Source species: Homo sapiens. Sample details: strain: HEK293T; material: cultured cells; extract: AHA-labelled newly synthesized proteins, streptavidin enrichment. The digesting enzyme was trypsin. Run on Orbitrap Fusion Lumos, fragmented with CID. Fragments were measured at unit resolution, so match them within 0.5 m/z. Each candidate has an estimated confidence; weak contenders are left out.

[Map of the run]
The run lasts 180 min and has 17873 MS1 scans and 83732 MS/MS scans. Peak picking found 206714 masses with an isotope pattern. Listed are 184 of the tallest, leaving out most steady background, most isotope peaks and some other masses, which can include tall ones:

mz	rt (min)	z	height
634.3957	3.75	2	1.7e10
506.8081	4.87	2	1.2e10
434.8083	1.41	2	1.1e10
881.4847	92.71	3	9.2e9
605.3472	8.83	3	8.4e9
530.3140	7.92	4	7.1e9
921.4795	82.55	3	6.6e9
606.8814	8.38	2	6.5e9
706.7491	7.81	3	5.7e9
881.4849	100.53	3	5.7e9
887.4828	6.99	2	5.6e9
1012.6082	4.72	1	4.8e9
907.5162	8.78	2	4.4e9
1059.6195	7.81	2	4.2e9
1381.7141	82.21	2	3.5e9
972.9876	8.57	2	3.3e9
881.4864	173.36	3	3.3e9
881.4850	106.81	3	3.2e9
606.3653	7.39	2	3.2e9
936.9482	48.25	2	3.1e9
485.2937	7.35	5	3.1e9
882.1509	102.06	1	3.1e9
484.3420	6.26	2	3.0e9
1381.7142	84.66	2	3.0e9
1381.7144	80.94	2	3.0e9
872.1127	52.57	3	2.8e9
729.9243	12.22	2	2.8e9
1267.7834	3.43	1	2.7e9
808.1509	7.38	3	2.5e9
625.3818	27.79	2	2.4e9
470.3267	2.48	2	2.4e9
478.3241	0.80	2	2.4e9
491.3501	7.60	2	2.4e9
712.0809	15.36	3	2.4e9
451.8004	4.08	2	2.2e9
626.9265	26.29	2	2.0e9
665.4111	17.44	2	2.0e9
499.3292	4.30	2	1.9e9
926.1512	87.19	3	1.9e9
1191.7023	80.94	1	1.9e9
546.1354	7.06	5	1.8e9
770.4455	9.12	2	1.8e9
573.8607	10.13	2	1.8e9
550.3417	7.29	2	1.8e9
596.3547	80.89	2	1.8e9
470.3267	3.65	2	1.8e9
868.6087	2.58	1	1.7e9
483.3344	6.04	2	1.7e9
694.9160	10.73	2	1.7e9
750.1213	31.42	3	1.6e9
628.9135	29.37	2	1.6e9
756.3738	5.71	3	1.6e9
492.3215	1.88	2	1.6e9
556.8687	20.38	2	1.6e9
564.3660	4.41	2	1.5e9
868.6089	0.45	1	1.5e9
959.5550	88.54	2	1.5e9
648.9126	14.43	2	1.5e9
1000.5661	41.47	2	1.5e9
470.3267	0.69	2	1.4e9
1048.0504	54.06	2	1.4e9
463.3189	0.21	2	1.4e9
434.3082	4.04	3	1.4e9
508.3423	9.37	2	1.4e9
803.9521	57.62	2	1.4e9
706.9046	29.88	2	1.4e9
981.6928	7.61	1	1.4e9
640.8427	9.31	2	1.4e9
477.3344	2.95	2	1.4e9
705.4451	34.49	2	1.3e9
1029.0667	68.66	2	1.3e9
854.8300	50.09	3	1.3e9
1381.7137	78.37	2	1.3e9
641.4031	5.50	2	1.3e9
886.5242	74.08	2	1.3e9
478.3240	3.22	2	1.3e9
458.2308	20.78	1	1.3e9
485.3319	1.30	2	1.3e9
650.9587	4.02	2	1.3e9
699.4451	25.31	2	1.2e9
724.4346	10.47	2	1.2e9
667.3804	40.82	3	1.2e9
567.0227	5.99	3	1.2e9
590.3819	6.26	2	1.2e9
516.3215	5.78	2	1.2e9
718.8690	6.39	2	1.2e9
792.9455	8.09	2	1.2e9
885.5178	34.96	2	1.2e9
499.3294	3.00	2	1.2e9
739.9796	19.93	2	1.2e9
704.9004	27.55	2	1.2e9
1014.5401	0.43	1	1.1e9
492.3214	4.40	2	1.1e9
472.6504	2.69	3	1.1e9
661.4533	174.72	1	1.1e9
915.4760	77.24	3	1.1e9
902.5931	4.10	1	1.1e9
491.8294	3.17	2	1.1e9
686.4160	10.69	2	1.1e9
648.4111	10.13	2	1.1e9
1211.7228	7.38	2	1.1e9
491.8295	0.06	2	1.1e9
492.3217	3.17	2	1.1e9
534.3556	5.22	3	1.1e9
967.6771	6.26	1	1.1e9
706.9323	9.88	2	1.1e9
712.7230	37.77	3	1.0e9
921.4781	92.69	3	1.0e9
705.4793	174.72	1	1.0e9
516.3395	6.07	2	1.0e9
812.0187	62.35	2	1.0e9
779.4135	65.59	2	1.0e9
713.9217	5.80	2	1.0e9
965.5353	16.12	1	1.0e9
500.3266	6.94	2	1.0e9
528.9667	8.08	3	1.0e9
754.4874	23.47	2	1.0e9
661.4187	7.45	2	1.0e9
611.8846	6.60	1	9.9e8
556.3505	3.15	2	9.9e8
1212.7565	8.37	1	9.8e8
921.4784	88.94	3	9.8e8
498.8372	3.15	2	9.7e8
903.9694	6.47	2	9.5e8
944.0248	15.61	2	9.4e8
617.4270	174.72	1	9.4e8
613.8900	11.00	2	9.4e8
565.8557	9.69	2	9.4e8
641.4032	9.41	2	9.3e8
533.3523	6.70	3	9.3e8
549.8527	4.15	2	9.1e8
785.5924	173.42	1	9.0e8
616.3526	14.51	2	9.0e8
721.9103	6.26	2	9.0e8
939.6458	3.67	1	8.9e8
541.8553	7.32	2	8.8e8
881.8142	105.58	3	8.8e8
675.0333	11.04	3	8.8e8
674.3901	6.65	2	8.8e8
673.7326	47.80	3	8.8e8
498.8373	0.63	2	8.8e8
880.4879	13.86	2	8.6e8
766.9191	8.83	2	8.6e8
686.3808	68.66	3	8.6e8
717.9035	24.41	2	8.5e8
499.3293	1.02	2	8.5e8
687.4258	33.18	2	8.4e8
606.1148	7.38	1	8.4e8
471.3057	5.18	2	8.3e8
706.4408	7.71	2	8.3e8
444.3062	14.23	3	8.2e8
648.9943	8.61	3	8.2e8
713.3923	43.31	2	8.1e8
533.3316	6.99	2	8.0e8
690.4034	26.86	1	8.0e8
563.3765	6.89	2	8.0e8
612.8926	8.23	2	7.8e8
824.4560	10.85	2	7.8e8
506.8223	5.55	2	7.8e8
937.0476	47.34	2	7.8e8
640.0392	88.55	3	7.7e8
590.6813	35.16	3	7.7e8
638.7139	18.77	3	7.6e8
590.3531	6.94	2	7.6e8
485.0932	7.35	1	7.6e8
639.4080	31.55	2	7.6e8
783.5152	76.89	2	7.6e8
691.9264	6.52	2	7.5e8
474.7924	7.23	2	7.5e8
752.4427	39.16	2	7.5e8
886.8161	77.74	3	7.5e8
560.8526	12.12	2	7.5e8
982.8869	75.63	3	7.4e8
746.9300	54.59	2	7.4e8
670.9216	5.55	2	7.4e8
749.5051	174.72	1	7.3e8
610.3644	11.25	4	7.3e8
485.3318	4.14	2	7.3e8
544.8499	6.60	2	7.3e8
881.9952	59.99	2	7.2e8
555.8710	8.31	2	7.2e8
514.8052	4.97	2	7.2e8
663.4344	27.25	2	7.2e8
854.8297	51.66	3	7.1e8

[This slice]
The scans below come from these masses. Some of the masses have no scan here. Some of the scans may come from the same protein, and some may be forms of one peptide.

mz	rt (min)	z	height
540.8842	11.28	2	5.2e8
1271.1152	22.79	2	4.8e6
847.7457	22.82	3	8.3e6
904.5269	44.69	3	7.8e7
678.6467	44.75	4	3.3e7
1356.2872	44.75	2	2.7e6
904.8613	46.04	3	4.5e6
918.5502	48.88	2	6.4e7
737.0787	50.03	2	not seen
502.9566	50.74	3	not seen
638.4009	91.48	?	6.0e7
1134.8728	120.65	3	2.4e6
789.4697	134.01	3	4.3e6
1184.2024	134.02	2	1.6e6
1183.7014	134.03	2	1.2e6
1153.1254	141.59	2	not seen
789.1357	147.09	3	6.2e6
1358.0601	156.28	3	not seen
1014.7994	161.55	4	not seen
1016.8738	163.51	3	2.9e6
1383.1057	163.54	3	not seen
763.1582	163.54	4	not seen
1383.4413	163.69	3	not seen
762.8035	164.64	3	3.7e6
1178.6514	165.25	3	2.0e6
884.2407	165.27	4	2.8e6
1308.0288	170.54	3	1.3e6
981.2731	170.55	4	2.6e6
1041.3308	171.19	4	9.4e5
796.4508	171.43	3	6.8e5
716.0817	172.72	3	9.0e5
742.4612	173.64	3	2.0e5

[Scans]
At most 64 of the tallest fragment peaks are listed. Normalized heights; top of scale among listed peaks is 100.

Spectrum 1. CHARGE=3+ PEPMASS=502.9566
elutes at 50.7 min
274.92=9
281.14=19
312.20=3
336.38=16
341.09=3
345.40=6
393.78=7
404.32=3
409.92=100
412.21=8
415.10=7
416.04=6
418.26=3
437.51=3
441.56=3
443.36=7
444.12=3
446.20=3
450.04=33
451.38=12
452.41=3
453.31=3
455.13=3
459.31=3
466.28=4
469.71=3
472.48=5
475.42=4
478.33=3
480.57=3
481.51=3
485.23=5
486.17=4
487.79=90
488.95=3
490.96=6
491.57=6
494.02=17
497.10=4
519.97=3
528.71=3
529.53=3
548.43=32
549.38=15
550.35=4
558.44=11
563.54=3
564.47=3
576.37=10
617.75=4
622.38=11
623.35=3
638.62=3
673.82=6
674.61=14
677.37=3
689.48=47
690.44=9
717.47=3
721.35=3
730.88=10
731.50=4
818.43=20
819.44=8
Sequence: no reliable match

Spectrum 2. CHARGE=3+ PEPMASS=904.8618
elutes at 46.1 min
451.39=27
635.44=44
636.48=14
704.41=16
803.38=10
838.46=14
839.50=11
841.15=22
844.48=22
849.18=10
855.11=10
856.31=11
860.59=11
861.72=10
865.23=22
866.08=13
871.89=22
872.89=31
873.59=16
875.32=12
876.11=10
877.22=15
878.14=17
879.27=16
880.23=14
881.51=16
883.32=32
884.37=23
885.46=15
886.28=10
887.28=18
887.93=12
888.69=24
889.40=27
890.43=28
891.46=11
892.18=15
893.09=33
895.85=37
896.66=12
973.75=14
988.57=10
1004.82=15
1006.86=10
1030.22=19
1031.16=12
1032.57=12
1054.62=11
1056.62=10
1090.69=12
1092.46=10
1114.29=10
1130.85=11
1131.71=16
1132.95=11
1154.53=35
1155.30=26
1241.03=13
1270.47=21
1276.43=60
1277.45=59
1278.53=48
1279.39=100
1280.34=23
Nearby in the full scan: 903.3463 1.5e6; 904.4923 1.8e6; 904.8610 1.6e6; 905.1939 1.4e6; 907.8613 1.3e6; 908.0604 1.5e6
Sequence: [TMTpro]-VNNSSLIGVGYTQTLRPGVK[TMTpro] selected as M+1 (30%); or something else (70%)
Ion assignments:
mz,ion
451.39,y1
704.41,y4
860.59,y5
973.75,y6
1004.82,b16^2
1032.57,b7
1154.53,y19^2

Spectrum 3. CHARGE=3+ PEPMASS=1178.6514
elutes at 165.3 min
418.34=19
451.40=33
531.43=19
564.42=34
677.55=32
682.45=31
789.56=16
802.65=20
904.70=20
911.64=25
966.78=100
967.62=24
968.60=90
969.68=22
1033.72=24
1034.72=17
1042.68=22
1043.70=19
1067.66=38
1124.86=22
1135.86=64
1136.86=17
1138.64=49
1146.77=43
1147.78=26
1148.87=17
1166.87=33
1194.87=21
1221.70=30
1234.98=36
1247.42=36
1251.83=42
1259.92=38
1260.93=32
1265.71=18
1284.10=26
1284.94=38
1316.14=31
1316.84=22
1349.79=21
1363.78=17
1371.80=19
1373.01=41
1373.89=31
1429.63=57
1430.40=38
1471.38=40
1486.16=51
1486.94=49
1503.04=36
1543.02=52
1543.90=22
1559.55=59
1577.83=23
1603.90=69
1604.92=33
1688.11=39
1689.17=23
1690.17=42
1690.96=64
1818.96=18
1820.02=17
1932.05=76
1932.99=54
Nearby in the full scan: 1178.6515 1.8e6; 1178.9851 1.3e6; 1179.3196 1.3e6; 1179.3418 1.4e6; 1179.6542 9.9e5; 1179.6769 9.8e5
Sequence: [TMTpro]-IIGPLEDSELFNQDDFHLLENIILK[TMTpro] (99%)
Ion assignments:
mz,ion
418.34,b1
451.40,y1
531.43,b2
564.42,y2
677.55,y3
802.65,y17^3
904.70,y5
1033.72,y6
1034.72,y6 M+1
1042.68,b7
1043.70,b7 M+1
1146.77,y7
1147.78,y7 M+1
1259.92,y8
1260.93,y8 M+1
1316.14,b20^2
1363.78,b21-H2O^2
1371.80,b10
1373.01,b21^2
1429.63,b22^2
1486.16,b23^2

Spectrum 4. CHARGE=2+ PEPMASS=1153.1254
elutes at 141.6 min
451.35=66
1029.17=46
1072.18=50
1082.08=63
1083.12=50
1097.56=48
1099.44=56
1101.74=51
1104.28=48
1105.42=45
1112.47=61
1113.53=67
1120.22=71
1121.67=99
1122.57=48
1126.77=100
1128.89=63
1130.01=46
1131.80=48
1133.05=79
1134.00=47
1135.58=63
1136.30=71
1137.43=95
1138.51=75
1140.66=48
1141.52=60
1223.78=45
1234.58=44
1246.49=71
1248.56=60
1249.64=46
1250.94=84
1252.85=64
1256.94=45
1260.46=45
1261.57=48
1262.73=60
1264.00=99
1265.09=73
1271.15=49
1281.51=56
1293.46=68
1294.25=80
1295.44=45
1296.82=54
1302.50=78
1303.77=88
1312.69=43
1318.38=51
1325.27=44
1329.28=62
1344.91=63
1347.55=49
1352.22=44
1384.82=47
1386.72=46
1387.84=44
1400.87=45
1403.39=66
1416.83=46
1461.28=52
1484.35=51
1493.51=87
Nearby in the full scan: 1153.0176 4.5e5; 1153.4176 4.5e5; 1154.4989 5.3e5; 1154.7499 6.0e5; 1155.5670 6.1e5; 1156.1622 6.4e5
Sequence: no reliable match

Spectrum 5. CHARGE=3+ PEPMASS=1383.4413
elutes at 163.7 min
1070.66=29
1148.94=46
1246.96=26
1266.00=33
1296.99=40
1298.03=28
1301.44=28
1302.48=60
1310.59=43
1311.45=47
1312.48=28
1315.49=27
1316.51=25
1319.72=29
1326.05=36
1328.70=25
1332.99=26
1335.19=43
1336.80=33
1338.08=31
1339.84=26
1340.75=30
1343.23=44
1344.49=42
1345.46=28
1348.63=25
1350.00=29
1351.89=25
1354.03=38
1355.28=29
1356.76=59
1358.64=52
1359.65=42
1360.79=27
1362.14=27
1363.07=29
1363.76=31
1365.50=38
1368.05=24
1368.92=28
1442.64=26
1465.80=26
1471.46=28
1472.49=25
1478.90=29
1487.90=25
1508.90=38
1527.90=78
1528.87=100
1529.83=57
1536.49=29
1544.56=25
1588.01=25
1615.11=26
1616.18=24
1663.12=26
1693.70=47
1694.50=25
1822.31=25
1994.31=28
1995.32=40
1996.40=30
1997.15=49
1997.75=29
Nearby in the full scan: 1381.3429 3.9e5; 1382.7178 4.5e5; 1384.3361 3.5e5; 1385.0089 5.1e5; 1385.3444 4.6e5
Sequence: [TMTpro]-SLTGVVNAQALTSAFSPHTK[TMTpro]PWIGLAEALGTLMR selected as M+2 (35%); or [TMTpro]-SLTGVVN[Deamidated]AQALTSAFSPHTK[TMTpro]PWIGLAEALGTLMR selected as M+1 (15%); or [TMTpro]-SLTGVVNAQ[Deamidated]ALTSAFSPHTK[TMTpro]PWIGLAEALGTLMR selected as M+1 (5%); or something else (45%)
The 1 Da shift has two readings: isotope or deamidation.
Ion assignments (top candidate):
mz,ion
1310.59,b20^2
1340.75,b11-H2O
1344.49,y22^2
1350.00,b21-H2O^2
1358.64,b21^2 or b11
1527.90,y14
1693.70,b27^2

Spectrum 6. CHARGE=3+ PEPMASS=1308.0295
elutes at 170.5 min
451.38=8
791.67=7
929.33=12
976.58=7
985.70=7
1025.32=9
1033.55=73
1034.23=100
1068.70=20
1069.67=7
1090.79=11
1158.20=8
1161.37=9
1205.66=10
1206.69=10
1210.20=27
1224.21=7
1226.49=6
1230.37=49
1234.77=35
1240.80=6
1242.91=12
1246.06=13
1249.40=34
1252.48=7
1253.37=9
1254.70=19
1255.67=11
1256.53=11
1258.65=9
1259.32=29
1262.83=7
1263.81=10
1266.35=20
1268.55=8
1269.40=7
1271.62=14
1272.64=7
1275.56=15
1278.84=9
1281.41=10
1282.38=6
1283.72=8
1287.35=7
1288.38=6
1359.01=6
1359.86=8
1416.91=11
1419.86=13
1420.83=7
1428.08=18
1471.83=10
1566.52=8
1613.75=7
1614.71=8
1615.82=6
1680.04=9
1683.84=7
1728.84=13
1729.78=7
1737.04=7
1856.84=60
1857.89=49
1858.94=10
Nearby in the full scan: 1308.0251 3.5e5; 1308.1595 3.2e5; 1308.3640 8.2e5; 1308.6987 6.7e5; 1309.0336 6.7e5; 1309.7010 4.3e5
Sequence: [TMTpro]-EGIHVLDWPFDDGAPPPNQIVDDWLNLLK[TMTpro] (90%)
Ion assignments:
mz,ion
451.38,y1
791.67,y4
929.33,b14^2
1033.55,y15^2
1068.70,b7
1069.67,b7 M+1
1090.79,y6
1205.66,y7
1206.69,y7 M+1
1252.48,b20^2
1254.70,b8
1255.67,b8 M+1
1416.91,b23^2
1419.86,y9
1420.83,y9 M+1
1428.08,y22^2
1566.52,b25^2
1613.75,b11
1680.04,b27^2
1728.84,b12
1729.78,b12 M+1
1856.84,b14
1857.89,b14 M+1

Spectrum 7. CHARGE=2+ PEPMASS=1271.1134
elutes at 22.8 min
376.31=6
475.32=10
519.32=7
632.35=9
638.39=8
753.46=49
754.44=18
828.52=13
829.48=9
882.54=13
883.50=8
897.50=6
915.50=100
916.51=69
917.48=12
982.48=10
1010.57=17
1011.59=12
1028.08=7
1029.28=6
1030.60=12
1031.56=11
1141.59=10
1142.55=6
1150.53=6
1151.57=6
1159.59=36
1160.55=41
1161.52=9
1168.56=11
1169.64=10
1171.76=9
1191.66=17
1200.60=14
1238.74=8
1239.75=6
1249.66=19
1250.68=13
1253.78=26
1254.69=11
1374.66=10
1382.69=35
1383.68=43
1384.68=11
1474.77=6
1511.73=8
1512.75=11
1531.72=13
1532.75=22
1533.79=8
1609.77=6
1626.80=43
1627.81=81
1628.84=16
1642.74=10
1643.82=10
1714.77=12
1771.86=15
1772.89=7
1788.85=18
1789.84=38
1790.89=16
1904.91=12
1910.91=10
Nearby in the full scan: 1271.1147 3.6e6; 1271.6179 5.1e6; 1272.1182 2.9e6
Sequence: [TMTpro]-AVYDEQGTVDEDSPVLTQDR (99%)
Ion assignments:
mz,ion
376.31,b1
475.32,b2
519.32,y4
632.35,y5
638.39,b3
753.46,b4
754.44,b4 M+1
828.52,y7
829.48,y7 M+1
882.54,b5
883.50,b5 M+1
897.50,y8-H2O
915.50,y8
916.51,y8 M+1
982.48,a6
1010.57,b6
1011.59,b6 M+1
1030.60,y9
1141.59,y10-H2O
1150.53,b8-H2O
1151.57,b8-NH3
1159.59,y10
1168.56,b8
1169.64,b8 M+1
1249.66,b9-H2O
1382.69,b10
1474.77,y13
1511.73,b11
1531.72,y14
1609.77,b12-NH3
1626.80,b12
1642.74,y15-NH3
1643.82,y15-NH3 M+1
1771.86,y16-NH3
1772.89,y16-NH3 M+1
1788.85,y16

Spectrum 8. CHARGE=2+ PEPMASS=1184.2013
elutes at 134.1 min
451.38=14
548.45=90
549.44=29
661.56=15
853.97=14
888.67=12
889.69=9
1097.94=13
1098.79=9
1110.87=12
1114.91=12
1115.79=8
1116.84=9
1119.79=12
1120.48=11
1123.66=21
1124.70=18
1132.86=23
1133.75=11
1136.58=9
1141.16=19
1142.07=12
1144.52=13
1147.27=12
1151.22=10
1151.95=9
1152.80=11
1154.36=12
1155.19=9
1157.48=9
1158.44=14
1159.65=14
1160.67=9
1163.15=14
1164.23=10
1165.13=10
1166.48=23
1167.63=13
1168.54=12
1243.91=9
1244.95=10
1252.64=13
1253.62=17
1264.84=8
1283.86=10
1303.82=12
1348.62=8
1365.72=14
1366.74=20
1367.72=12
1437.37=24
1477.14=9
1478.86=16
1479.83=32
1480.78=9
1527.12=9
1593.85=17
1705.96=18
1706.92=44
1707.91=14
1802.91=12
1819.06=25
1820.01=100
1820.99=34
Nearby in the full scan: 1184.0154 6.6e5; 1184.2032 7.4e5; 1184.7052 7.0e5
Sequence: [TMTpro]-VGSFSQNVELLNLLPK[TMTpro] selected as M+1 (75%); or [TMTpro]-VGSFSQNVELLN[Deamidated]LLPK[TMTpro] (15%); or [TMTpro]-VGSFSQN[Deamidated]VELLNLLPK[TMTpro] (5%)
The 1 Da shift has two readings: isotope or deamidation.
Ion assignments (top candidate):
mz,ion
451.38,y1
548.45,y2
549.44,y2 M+1
661.56,y3
888.67,y5
1114.91,y7
1115.79,y7 M+1
1123.66,b8
1124.70,b8 M+1
1243.91,y8
1252.64,b9
1365.72,b10
1478.86,b11
1705.96,b13
1819.06,b14 or y13

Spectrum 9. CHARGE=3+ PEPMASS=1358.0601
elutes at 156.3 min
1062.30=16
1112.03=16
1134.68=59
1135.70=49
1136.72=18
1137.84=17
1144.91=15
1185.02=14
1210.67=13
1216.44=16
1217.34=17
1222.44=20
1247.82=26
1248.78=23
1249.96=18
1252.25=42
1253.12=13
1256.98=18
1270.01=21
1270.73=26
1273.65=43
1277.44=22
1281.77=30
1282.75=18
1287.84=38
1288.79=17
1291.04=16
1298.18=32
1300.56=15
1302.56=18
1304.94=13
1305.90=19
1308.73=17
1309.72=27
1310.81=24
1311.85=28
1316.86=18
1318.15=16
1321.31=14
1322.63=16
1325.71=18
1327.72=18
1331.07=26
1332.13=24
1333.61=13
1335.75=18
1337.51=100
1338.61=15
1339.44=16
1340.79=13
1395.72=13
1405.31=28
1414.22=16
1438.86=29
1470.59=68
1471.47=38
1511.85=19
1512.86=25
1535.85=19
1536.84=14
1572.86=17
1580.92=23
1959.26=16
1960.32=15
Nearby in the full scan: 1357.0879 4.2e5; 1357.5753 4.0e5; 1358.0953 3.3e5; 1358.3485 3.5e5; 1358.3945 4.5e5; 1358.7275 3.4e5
Sequence: [TMTpro]-LLSYQTSLVSDGETWHVM[Oxidation]GISSLLPSLEAWK[TMTpro] (90%)
Ion assignments:
mz,ion
1134.68,y7
1135.70,y7 M+1
1210.67,b8
1247.82,y8
1248.78,y8 M+1
1270.01,b20^2
1309.72,b9
1310.81,b9 M+1
1511.85,b11

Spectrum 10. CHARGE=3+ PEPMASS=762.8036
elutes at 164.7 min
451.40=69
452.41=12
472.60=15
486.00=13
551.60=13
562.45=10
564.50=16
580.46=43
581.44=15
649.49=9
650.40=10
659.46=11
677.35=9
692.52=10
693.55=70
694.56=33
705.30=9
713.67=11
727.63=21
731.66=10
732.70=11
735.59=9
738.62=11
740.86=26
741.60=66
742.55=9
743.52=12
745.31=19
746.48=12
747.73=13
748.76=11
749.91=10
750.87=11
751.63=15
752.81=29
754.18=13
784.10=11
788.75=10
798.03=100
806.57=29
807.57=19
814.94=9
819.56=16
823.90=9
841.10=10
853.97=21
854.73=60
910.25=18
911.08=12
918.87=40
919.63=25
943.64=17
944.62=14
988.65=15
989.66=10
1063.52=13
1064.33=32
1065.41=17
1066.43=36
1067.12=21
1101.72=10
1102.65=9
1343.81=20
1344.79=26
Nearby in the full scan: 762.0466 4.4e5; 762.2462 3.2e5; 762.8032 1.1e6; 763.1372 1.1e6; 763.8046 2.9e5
Sequence: [TMTpro]-QLLLSELLEHLLEK[TMTpro] (99%)
Ion assignments:
mz,ion
451.40,y1
452.41,y1 M+1
472.60,y5^2
551.60,b7^2
562.45,y2-H2O
580.46,y2
581.44,y2 M+1
659.46,b3
693.55,y3
694.56,y3 M+1
806.57,y4
807.57,y4 M+1
918.87,b13^2
943.64,y5
988.65,b6
989.66,b6 M+1
1101.72,b7
1343.81,b9

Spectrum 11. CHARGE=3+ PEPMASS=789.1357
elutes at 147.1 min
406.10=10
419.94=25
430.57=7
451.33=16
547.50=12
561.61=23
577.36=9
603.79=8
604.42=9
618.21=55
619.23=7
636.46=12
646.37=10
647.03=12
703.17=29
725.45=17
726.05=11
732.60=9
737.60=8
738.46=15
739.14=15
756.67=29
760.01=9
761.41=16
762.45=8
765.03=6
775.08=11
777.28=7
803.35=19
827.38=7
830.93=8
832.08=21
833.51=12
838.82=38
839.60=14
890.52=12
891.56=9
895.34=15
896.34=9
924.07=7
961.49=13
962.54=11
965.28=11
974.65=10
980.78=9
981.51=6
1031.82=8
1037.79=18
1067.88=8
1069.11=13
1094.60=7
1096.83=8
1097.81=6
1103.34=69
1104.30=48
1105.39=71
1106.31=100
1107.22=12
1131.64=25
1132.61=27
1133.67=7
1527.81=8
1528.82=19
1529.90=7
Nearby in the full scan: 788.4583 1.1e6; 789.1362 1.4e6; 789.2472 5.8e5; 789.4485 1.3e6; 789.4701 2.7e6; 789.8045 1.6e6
Sequence: [TMTpro]-TK[TMTpro]PWIGLAEALGTLMR (99%)
Ion assignments:
mz,ion
406.10,b1
419.94,b2^2
561.61,b4^2
577.36,y5
618.21,b5^2
646.37,b6^2
703.17,b7^2
738.46,b8^2
761.41,y7
762.45,y7 M+1
803.35,b9^2
838.82,b10^2
890.52,y8
895.34,b11^2
961.49,y9
965.28,b13-H2O^2
980.78,y15^2
1131.64,y11
1527.81,y14

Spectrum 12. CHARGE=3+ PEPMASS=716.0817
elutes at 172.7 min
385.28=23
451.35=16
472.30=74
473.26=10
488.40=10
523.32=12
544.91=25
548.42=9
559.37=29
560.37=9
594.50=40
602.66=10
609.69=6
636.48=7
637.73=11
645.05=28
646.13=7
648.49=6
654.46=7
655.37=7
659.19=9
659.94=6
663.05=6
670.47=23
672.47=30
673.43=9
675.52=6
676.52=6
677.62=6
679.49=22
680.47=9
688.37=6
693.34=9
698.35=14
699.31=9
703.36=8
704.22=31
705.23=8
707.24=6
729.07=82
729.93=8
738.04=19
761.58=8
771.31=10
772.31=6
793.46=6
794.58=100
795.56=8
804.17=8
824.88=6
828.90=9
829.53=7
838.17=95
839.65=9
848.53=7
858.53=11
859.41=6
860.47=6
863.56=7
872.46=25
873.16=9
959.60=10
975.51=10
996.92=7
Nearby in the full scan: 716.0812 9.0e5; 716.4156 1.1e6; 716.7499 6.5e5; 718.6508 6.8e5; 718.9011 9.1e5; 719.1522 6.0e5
Sequence: [TMTpro]-LEEIADLVTSVLSSPIR (99%)
Ion assignments:
mz,ion
385.28,y3
472.30,y4
473.26,y4 M+1
559.37,y5
560.37,y5 M+1
594.50,b8^2
645.05,b9^2
648.49,a3
654.46,y6-H2O
655.37,y6-NH3
672.47,y6
673.43,y6 M+1
676.52,b3
679.49,y13^2 or b10-H2O^2
688.37,b10^2
729.07,b11-H2O^2
738.04,b11^2
794.58,b12^2
838.17,b13^2
858.53,y8
859.41,y8 M+1
959.60,y9
975.51,b6

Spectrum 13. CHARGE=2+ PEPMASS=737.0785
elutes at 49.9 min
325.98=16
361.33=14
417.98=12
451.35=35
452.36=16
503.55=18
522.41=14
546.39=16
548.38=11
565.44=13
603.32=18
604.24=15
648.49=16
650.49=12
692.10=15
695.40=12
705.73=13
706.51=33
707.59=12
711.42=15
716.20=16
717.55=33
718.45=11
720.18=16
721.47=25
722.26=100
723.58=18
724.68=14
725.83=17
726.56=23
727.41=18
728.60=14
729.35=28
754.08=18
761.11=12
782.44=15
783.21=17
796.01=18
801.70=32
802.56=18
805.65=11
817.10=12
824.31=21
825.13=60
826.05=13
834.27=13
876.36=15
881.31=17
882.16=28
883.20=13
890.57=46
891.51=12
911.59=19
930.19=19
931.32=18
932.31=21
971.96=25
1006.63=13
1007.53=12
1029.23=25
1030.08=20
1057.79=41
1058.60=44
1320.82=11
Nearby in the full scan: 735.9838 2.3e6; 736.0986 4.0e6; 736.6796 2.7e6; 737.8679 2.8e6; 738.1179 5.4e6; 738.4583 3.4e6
Sequence: none found

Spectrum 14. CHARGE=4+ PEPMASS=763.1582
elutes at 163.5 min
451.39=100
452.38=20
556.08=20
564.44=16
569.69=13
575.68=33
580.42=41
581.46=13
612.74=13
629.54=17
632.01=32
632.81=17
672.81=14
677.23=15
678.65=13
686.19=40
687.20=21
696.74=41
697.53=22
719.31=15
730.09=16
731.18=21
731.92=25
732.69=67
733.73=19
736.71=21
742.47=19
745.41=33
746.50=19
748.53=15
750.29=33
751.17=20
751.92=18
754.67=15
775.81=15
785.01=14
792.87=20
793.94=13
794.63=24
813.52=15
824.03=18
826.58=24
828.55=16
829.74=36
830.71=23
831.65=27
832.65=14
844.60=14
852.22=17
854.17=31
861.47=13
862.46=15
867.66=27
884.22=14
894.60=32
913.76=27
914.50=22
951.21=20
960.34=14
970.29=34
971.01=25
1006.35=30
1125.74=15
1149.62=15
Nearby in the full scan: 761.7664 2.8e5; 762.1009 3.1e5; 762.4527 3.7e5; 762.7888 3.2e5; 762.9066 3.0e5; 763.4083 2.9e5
Sequence: [TMTpro]-WFSTPLLLEASEFLAEDSQEK[TMTpro] selected as M+1 (98%)
Ion assignments:
mz,ion
451.39,y1
452.38,y1 M+1
580.42,y2
581.46,y2 M+1
686.19,y9^2
731.92,b10^2
750.29,y10^2
775.81,b11^2
826.58,b4
829.74,y12^2
913.76,b13^2
970.29,b14^2
1149.62,b7

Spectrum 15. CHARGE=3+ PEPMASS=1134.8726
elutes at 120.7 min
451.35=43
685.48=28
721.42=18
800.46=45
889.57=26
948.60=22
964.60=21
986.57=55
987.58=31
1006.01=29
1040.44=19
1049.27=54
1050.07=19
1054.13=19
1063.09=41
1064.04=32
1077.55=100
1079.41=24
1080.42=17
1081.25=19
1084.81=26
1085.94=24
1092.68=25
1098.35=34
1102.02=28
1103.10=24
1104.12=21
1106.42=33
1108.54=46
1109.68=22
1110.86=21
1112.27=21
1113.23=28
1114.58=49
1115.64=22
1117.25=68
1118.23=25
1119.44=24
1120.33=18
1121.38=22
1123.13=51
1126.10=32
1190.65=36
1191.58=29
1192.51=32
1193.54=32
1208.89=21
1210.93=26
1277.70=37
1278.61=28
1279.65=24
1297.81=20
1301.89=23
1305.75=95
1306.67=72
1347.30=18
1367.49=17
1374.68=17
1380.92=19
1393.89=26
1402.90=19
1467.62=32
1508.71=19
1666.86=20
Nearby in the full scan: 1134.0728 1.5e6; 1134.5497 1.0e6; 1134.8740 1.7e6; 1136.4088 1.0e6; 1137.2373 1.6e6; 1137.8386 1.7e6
Sequence: [TMTpro]-ADMVNEDLLSDGTSENESGFWDSFK[TMTpro] selected as M+1 (85%); or something else (15%)
Ion assignments:
mz,ion
451.35,y1
685.48,y3
721.42,b4
800.46,y4
964.60,b6
986.57,y5
987.58,y5 M+1
1049.27,y16^2
1054.13,b17-H2O^2
1063.09,b17^2
1079.41,b7
1080.42,b7 M+1
1106.42,b18^2
1126.10,b19-H2O^2
1190.65,y7
1191.58,y7 M+1
1192.51,b8
1208.89,b20^2
1277.70,y8
1278.61,y8 M+1
1301.89,b21^2
1305.75,b9
1306.67,b9 M+1
1374.68,b10-H2O
1402.90,b23^2

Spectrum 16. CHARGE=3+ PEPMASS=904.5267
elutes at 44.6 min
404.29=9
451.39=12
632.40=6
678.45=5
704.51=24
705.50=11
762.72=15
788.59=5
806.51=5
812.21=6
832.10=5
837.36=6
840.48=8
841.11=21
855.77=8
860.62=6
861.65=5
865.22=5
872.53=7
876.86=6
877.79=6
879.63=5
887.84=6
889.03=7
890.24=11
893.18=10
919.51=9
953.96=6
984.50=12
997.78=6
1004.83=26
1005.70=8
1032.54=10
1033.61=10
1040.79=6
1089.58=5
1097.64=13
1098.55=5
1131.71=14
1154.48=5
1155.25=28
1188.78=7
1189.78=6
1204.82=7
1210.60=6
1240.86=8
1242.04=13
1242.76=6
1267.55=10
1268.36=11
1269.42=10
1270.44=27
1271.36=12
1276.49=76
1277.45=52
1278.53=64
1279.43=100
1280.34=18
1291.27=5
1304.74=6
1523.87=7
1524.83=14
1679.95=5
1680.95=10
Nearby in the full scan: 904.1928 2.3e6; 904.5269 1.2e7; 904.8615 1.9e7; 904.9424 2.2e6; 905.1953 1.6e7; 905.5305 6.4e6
Sequence: [TMTpro]-VNNSSLIGVGYTQTLRPGVK[TMTpro] (99%)
Ion assignments:
mz,ion
404.29,b1
451.39,y1
632.40,b3
704.51,y4
705.50,y4 M+1
762.72,y11^2
788.59,b5-H2O
806.51,b5
812.21,y12^2
840.48,y13^2
860.62,y5
919.51,b6
953.96,y15^2
1004.83,b16^2
1032.54,b7
1040.79,y17^2
1089.58,b8
1097.64,y18^2
1188.78,b9
1523.87,y11
1679.95,y13

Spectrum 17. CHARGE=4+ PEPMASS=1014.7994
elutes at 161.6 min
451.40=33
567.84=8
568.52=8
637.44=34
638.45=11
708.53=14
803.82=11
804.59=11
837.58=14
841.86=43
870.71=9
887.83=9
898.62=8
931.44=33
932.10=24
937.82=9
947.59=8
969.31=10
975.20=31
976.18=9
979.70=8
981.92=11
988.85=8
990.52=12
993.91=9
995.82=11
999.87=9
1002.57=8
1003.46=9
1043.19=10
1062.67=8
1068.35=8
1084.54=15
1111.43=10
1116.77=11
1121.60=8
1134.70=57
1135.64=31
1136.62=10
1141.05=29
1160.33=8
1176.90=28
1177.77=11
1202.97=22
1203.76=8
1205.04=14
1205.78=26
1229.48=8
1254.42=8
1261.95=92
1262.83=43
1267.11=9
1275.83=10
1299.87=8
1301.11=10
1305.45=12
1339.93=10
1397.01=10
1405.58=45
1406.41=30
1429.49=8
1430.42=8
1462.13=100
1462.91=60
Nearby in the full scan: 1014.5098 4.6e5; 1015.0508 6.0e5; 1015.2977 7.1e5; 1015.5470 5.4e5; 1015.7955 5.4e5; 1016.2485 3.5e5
Sequence: [TMTpro]-LLSYQTSLVSDGETWHVMGISSLLPSLEAWK[TMTpro] (90%)
Ion assignments:
mz,ion
451.40,y1
637.44,y2
638.45,y2 M+1
708.53,y3
837.58,y4
887.83,y21^3
1111.43,b17^2
1134.70,y7
1135.64,y7 M+1
1176.90,b18^2
1205.04,b19^2
1261.95,b20^2
1305.45,b21^2
1339.93,b22-H2O^2
1397.01,b10 or b23-NH3^2
1405.58,b23^2
1462.13,b24^2

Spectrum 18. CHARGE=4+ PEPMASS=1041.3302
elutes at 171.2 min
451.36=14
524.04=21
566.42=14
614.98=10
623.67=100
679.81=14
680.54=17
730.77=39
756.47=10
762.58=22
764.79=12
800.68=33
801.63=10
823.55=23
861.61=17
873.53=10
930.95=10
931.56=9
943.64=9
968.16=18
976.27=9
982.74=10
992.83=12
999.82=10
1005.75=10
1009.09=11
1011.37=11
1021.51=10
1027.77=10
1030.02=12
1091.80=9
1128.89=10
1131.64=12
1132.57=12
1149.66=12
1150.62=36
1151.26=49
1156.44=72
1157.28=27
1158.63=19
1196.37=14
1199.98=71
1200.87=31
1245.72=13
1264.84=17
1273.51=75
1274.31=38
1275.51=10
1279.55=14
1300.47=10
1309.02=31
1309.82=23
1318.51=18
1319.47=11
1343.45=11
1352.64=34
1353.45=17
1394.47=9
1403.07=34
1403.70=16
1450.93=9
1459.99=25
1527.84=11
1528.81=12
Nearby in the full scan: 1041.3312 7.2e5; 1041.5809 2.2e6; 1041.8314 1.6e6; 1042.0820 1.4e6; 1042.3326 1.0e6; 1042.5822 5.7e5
Sequence: [TMTpro]-SLTGVVNAQALTSAFSPH[Oxidation]TK[TMTpro]PWIGLAEALGTLMR (50%); or [TMTpro]-SLTGVVNAQALTSAFSPHTK[TMTpro]PWIGLAEALGTLM[Oxidation]R (25%); or [TMTpro]-SLTGVVNAQALTSAFSP[Oxidation]HTK[TMTpro]PWIGLAEALGTLMR (10%); or something else (15%)
The site of the modification is ambiguous.
Ion assignments (top candidate):
mz,ion
566.42,y11^2
730.77,b12^2
762.58,b5
764.79,y14^2
861.61,b6
943.64,y9-H2O
1131.64,y11
1156.44,y18^2
1158.63,b28^3
1196.37,b29^3
1199.98,y19^2
1245.72,b10
1273.51,y20^2
1309.02,y21^2
1318.51,b20^2
1352.64,y22^2
1403.07,y23^2
1459.99,b12 or b22^2
1527.84,y14

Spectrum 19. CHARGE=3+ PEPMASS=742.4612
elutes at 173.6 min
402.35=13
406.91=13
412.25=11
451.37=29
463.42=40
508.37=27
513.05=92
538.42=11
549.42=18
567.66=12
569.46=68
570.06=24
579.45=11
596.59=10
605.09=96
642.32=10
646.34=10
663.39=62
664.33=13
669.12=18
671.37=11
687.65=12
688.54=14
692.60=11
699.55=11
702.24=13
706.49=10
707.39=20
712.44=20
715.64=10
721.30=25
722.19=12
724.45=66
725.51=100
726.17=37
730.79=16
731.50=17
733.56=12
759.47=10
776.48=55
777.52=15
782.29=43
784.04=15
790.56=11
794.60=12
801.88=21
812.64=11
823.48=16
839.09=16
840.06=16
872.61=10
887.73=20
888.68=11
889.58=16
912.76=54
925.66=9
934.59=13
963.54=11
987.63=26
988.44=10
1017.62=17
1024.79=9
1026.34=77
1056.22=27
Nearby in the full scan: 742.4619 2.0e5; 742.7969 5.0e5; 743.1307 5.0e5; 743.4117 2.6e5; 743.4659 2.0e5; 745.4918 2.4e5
Sequence: [TMTpro]-LAPLLLVLAQLINM[Oxidation]NLR (90%)
Ion assignments:
mz,ion
402.35,y3
549.42,y4
569.46,b8^2
605.09,b9^2
663.39,y5
664.33,y5 M+1
669.12,b10^2
699.55,b4
707.39,y12^2
725.51,b11^2
759.47,y6-NH3
776.48,y6
777.52,y6 M+1
782.29,b12^2
794.60,b5-H2O
812.64,b5
839.09,b13^2
889.58,y7
912.76,b14^2
925.66,b6
1017.62,y8
1024.79,b7
1026.34,b16^2

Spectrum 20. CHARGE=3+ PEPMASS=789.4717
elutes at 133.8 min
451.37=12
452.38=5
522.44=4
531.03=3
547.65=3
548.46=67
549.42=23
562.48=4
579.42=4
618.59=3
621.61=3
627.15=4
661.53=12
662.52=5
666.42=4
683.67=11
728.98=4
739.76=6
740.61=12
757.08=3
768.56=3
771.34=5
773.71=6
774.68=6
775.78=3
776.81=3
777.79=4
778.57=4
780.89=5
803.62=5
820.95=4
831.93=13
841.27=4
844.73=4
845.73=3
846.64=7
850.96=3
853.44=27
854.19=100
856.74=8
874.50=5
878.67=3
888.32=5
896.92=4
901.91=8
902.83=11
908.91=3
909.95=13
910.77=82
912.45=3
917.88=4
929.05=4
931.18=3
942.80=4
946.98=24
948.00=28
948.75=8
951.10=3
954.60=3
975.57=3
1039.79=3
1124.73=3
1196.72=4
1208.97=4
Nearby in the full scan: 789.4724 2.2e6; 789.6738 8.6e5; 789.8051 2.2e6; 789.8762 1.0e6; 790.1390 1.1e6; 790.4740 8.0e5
Sequence: [TMTpro]-VGSFSQNVELLNLLPK[TMTpro] (90%)
Ion assignments:
mz,ion
451.37,y1
452.38,y1 M+1
548.46,y2 or b3
661.53,y3
662.52,y3 M+1
683.67,b10^2
774.68,y4
775.78,y4 M+1
853.44,b13^2
909.95,y13^2 or b14^2

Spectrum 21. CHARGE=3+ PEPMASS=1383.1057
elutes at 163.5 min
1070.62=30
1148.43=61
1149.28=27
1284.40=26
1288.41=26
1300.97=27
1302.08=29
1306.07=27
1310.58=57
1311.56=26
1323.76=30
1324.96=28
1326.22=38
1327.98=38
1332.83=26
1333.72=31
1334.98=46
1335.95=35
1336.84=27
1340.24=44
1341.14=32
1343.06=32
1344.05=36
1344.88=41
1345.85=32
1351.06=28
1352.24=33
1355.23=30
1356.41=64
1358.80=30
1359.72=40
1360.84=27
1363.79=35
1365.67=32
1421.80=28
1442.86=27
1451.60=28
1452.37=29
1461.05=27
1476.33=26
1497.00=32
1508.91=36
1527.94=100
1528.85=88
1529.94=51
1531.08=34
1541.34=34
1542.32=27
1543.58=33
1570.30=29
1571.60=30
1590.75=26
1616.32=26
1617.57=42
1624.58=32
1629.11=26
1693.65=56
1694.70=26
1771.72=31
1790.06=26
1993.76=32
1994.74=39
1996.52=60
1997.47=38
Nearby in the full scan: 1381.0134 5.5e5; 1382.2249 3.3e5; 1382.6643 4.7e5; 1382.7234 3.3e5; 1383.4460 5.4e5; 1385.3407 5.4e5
Sequence: [TMTpro]-SLTGVVN[Deamidated]AQALTSAFSPHTK[TMTpro]PWIGLAEALGTLMR (25%); or [TMTpro]-SLTGVVNAQ[Deamidated]ALTSAFSPHTK[TMTpro]PWIGLAEALGTLMR (20%); or [TMTpro]-SLTGVVNAQALTSAFSPHTK[TMTpro]PWIGLAEALGTLMR selected as M+1 (20%); or something else (35%)
Ion assignments (top candidate):
mz,ion
1148.43,y18^2
1300.97,y21^2
1310.58,b20^2
1344.05,y22^2
1359.72,b11 or b21^2
1451.60,y24^2
1452.37,b22^2
1461.05,b12
1508.91,b23^2
1527.94,y14
1528.85,y14 M+1
1693.65,y29^2
1771.72,y31^2

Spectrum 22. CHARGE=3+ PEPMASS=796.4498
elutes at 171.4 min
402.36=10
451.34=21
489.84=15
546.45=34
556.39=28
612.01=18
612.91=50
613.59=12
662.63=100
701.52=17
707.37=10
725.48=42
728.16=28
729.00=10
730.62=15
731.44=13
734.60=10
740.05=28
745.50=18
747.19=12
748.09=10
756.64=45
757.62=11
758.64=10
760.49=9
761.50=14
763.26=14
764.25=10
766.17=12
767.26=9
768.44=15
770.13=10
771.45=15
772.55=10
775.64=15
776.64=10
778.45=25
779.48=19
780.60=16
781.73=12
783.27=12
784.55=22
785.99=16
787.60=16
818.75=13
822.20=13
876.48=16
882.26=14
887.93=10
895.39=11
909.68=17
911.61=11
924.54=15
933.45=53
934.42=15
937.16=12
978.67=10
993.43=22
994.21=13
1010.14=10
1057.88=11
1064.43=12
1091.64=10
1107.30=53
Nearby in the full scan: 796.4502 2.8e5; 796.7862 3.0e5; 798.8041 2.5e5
Sequence: [TMTpro]-LGILPALEIVMGMDDLQVR (90%)
Ion assignments:
mz,ion
402.36,y3
612.91,b9^2
662.63,b10^2
701.52,b4
728.16,b11^2
745.50,y6
756.64,b12^2
822.20,b13^2
876.48,y7
933.45,y8
934.42,y8 M+1
937.16,b15^2
1057.88,b17^2
1064.43,y9
1107.30,b18^2

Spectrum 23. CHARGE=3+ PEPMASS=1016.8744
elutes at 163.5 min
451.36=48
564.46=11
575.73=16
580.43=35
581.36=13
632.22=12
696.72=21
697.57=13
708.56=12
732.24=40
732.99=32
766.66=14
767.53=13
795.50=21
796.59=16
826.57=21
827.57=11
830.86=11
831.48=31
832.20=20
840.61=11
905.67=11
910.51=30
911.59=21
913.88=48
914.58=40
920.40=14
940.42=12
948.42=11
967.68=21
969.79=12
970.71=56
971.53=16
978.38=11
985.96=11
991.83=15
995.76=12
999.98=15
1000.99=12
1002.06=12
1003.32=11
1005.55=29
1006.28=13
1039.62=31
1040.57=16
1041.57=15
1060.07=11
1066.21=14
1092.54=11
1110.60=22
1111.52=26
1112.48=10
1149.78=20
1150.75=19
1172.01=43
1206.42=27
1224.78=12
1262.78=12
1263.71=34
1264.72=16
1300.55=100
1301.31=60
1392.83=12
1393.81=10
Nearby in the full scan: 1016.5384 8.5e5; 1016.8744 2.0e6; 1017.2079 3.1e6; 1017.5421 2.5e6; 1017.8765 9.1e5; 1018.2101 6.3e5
Sequence: [TMTpro]-WFSTPLLLEASEFLAEDSQEK[TMTpro] (99%)
Ion assignments:
mz,ion
451.36,y1
580.43,y2
581.36,y2 M+1
708.56,y3
732.24,b10^2
766.66,b11-H2O^2
795.50,y4
826.57,b4
827.57,b4 M+1
910.51,y5
911.59,y5 M+1
913.88,b13^2
1005.55,b15^2
1039.62,y6
1040.57,y6 M+1
1110.60,y7
1149.78,b7
1206.42,y19^2
1262.78,b8

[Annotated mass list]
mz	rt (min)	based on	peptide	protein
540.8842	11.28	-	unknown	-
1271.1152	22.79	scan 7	[TMTpro]-AVYDEQGTVDEDSPVLTQDR	DNAJC9
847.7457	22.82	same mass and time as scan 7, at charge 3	[TMTpro]-AVYDEQGTVDEDSPVLTQDR	DNAJC9
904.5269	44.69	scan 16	[TMTpro]-VNNSSLIGVGYTQTLRPGVK[TMTpro]	VDAC2
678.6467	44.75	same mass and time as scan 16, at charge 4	[TMTpro]-VNNSSLIGVGYTQTLRPGVK[TMTpro]	VDAC2
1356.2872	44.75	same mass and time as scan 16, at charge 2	[TMTpro]-VNNSSLIGVGYTQTLRPGVK[TMTpro]	VDAC2
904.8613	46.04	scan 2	[TMTpro]-VNNSSLIGVGYTQTLRPGVK[TMTpro] selected as M+1 (only a guess)	VDAC2, if the peptide is right
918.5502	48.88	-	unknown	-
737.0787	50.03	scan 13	unknown	-
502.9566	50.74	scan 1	unknown	-
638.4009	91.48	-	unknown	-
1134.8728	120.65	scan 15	[TMTpro]-ADMVNEDLLSDGTSENESGFWDSFK[TMTpro] selected as M+1	UGGT1
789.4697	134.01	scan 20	[TMTpro]-VGSFSQNVELLNLLPK[TMTpro]	CASP2
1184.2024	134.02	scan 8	[TMTpro]-VGSFSQNVELLNLLPK[TMTpro] selected as M+1 (uncertain)	CASP2
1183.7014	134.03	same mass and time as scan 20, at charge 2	[TMTpro]-VGSFSQNVELLNLLPK[TMTpro]	CASP2
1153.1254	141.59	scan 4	unknown	-
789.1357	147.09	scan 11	[TMTpro]-TK[TMTpro]PWIGLAEALGTLMR	PHGDH
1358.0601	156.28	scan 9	[TMTpro]-LLSYQTSLVSDGETWHVM[Oxidation]GISSLLPSLEAWK[TMTpro]	PHGDH
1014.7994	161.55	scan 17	[TMTpro]-LLSYQTSLVSDGETWHVMGISSLLPSLEAWK[TMTpro]	PHGDH
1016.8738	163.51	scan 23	[TMTpro]-WFSTPLLLEASEFLAEDSQEK[TMTpro]	UGGT1
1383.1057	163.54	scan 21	[TMTpro]-SLTGVVN[Deamidated]AQALTSAFSPHTK[TMTpro]PWIGLAEALGTLMR (only a guess)	PHGDH, if the peptide is right
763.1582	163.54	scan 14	[TMTpro]-WFSTPLLLEASEFLAEDSQEK[TMTpro] selected as M+1	UGGT1
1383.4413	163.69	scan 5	[TMTpro]-SLTGVVNAQALTSAFSPHTK[TMTpro]PWIGLAEALGTLMR selected as M+2 (only a guess)	PHGDH, if the peptide is right
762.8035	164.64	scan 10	[TMTpro]-QLLLSELLEHLLEK[TMTpro]	CASP2
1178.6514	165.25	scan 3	[TMTpro]-IIGPLEDSELFNQDDFHLLENIILK[TMTpro]	UGGT1
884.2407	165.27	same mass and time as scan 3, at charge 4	[TMTpro]-IIGPLEDSELFNQDDFHLLENIILK[TMTpro]	UGGT1
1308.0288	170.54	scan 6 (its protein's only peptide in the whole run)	[TMTpro]-EGIHVLDWPFDDGAPPPNQIVDDWLNLLK[TMTpro]	PTP4A2 (rests on one peptide)
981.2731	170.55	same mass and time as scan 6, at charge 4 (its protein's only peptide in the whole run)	[TMTpro]-EGIHVLDWPFDDGAPPPNQIVDDWLNLLK[TMTpro]	PTP4A2 (rests on one peptide)
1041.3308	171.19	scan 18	[TMTpro]-SLTGVVNAQALTSAFSPH[Oxidation]TK[TMTpro]PWIGLAEALGTLMR (site uncertain)	PHGDH
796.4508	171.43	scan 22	[TMTpro]-LGILPALEIVMGMDDLQVR	PPP4R3B
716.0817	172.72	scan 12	[TMTpro]-LEEIADLVTSVLSSPIR	PPP4R3B
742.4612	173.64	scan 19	[TMTpro]-LAPLLLVLAQLINM[Oxidation]NLR	UGGT1

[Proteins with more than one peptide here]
- Scans 3, 14, 15, 19 and 23: 4 peptides of UDP-glucose:glycoprotein glucosyltransferase 1 (UGGT1, Q9NYU2). These scans cover residues 55-75, 899-923, 1003-1019 and 1213-1237 of its 1555 residues.
- Scans 8, 10 and 20: 2 peptides of Caspase-2 (CASP2, P42575). These scans cover residues 50-63 and 78-93 of its 452 residues.
- Scans 9, 11, 17 and 18: 3 peptides of D-3-phosphoglycerate dehydrogenase (PHGDH, O43175). These scans cover residues 311-344 and 492-522 of its 533 residues. Scans 5 and 21 may belong here too.
- Scans 12 and 22: 2 peptides of Serine/threonine-protein phosphatase 4 regulatory subunit 3B (PPP4R3B, Q5MIZ7). These scans cover residues 142-158 and 362-380 of its 849 residues.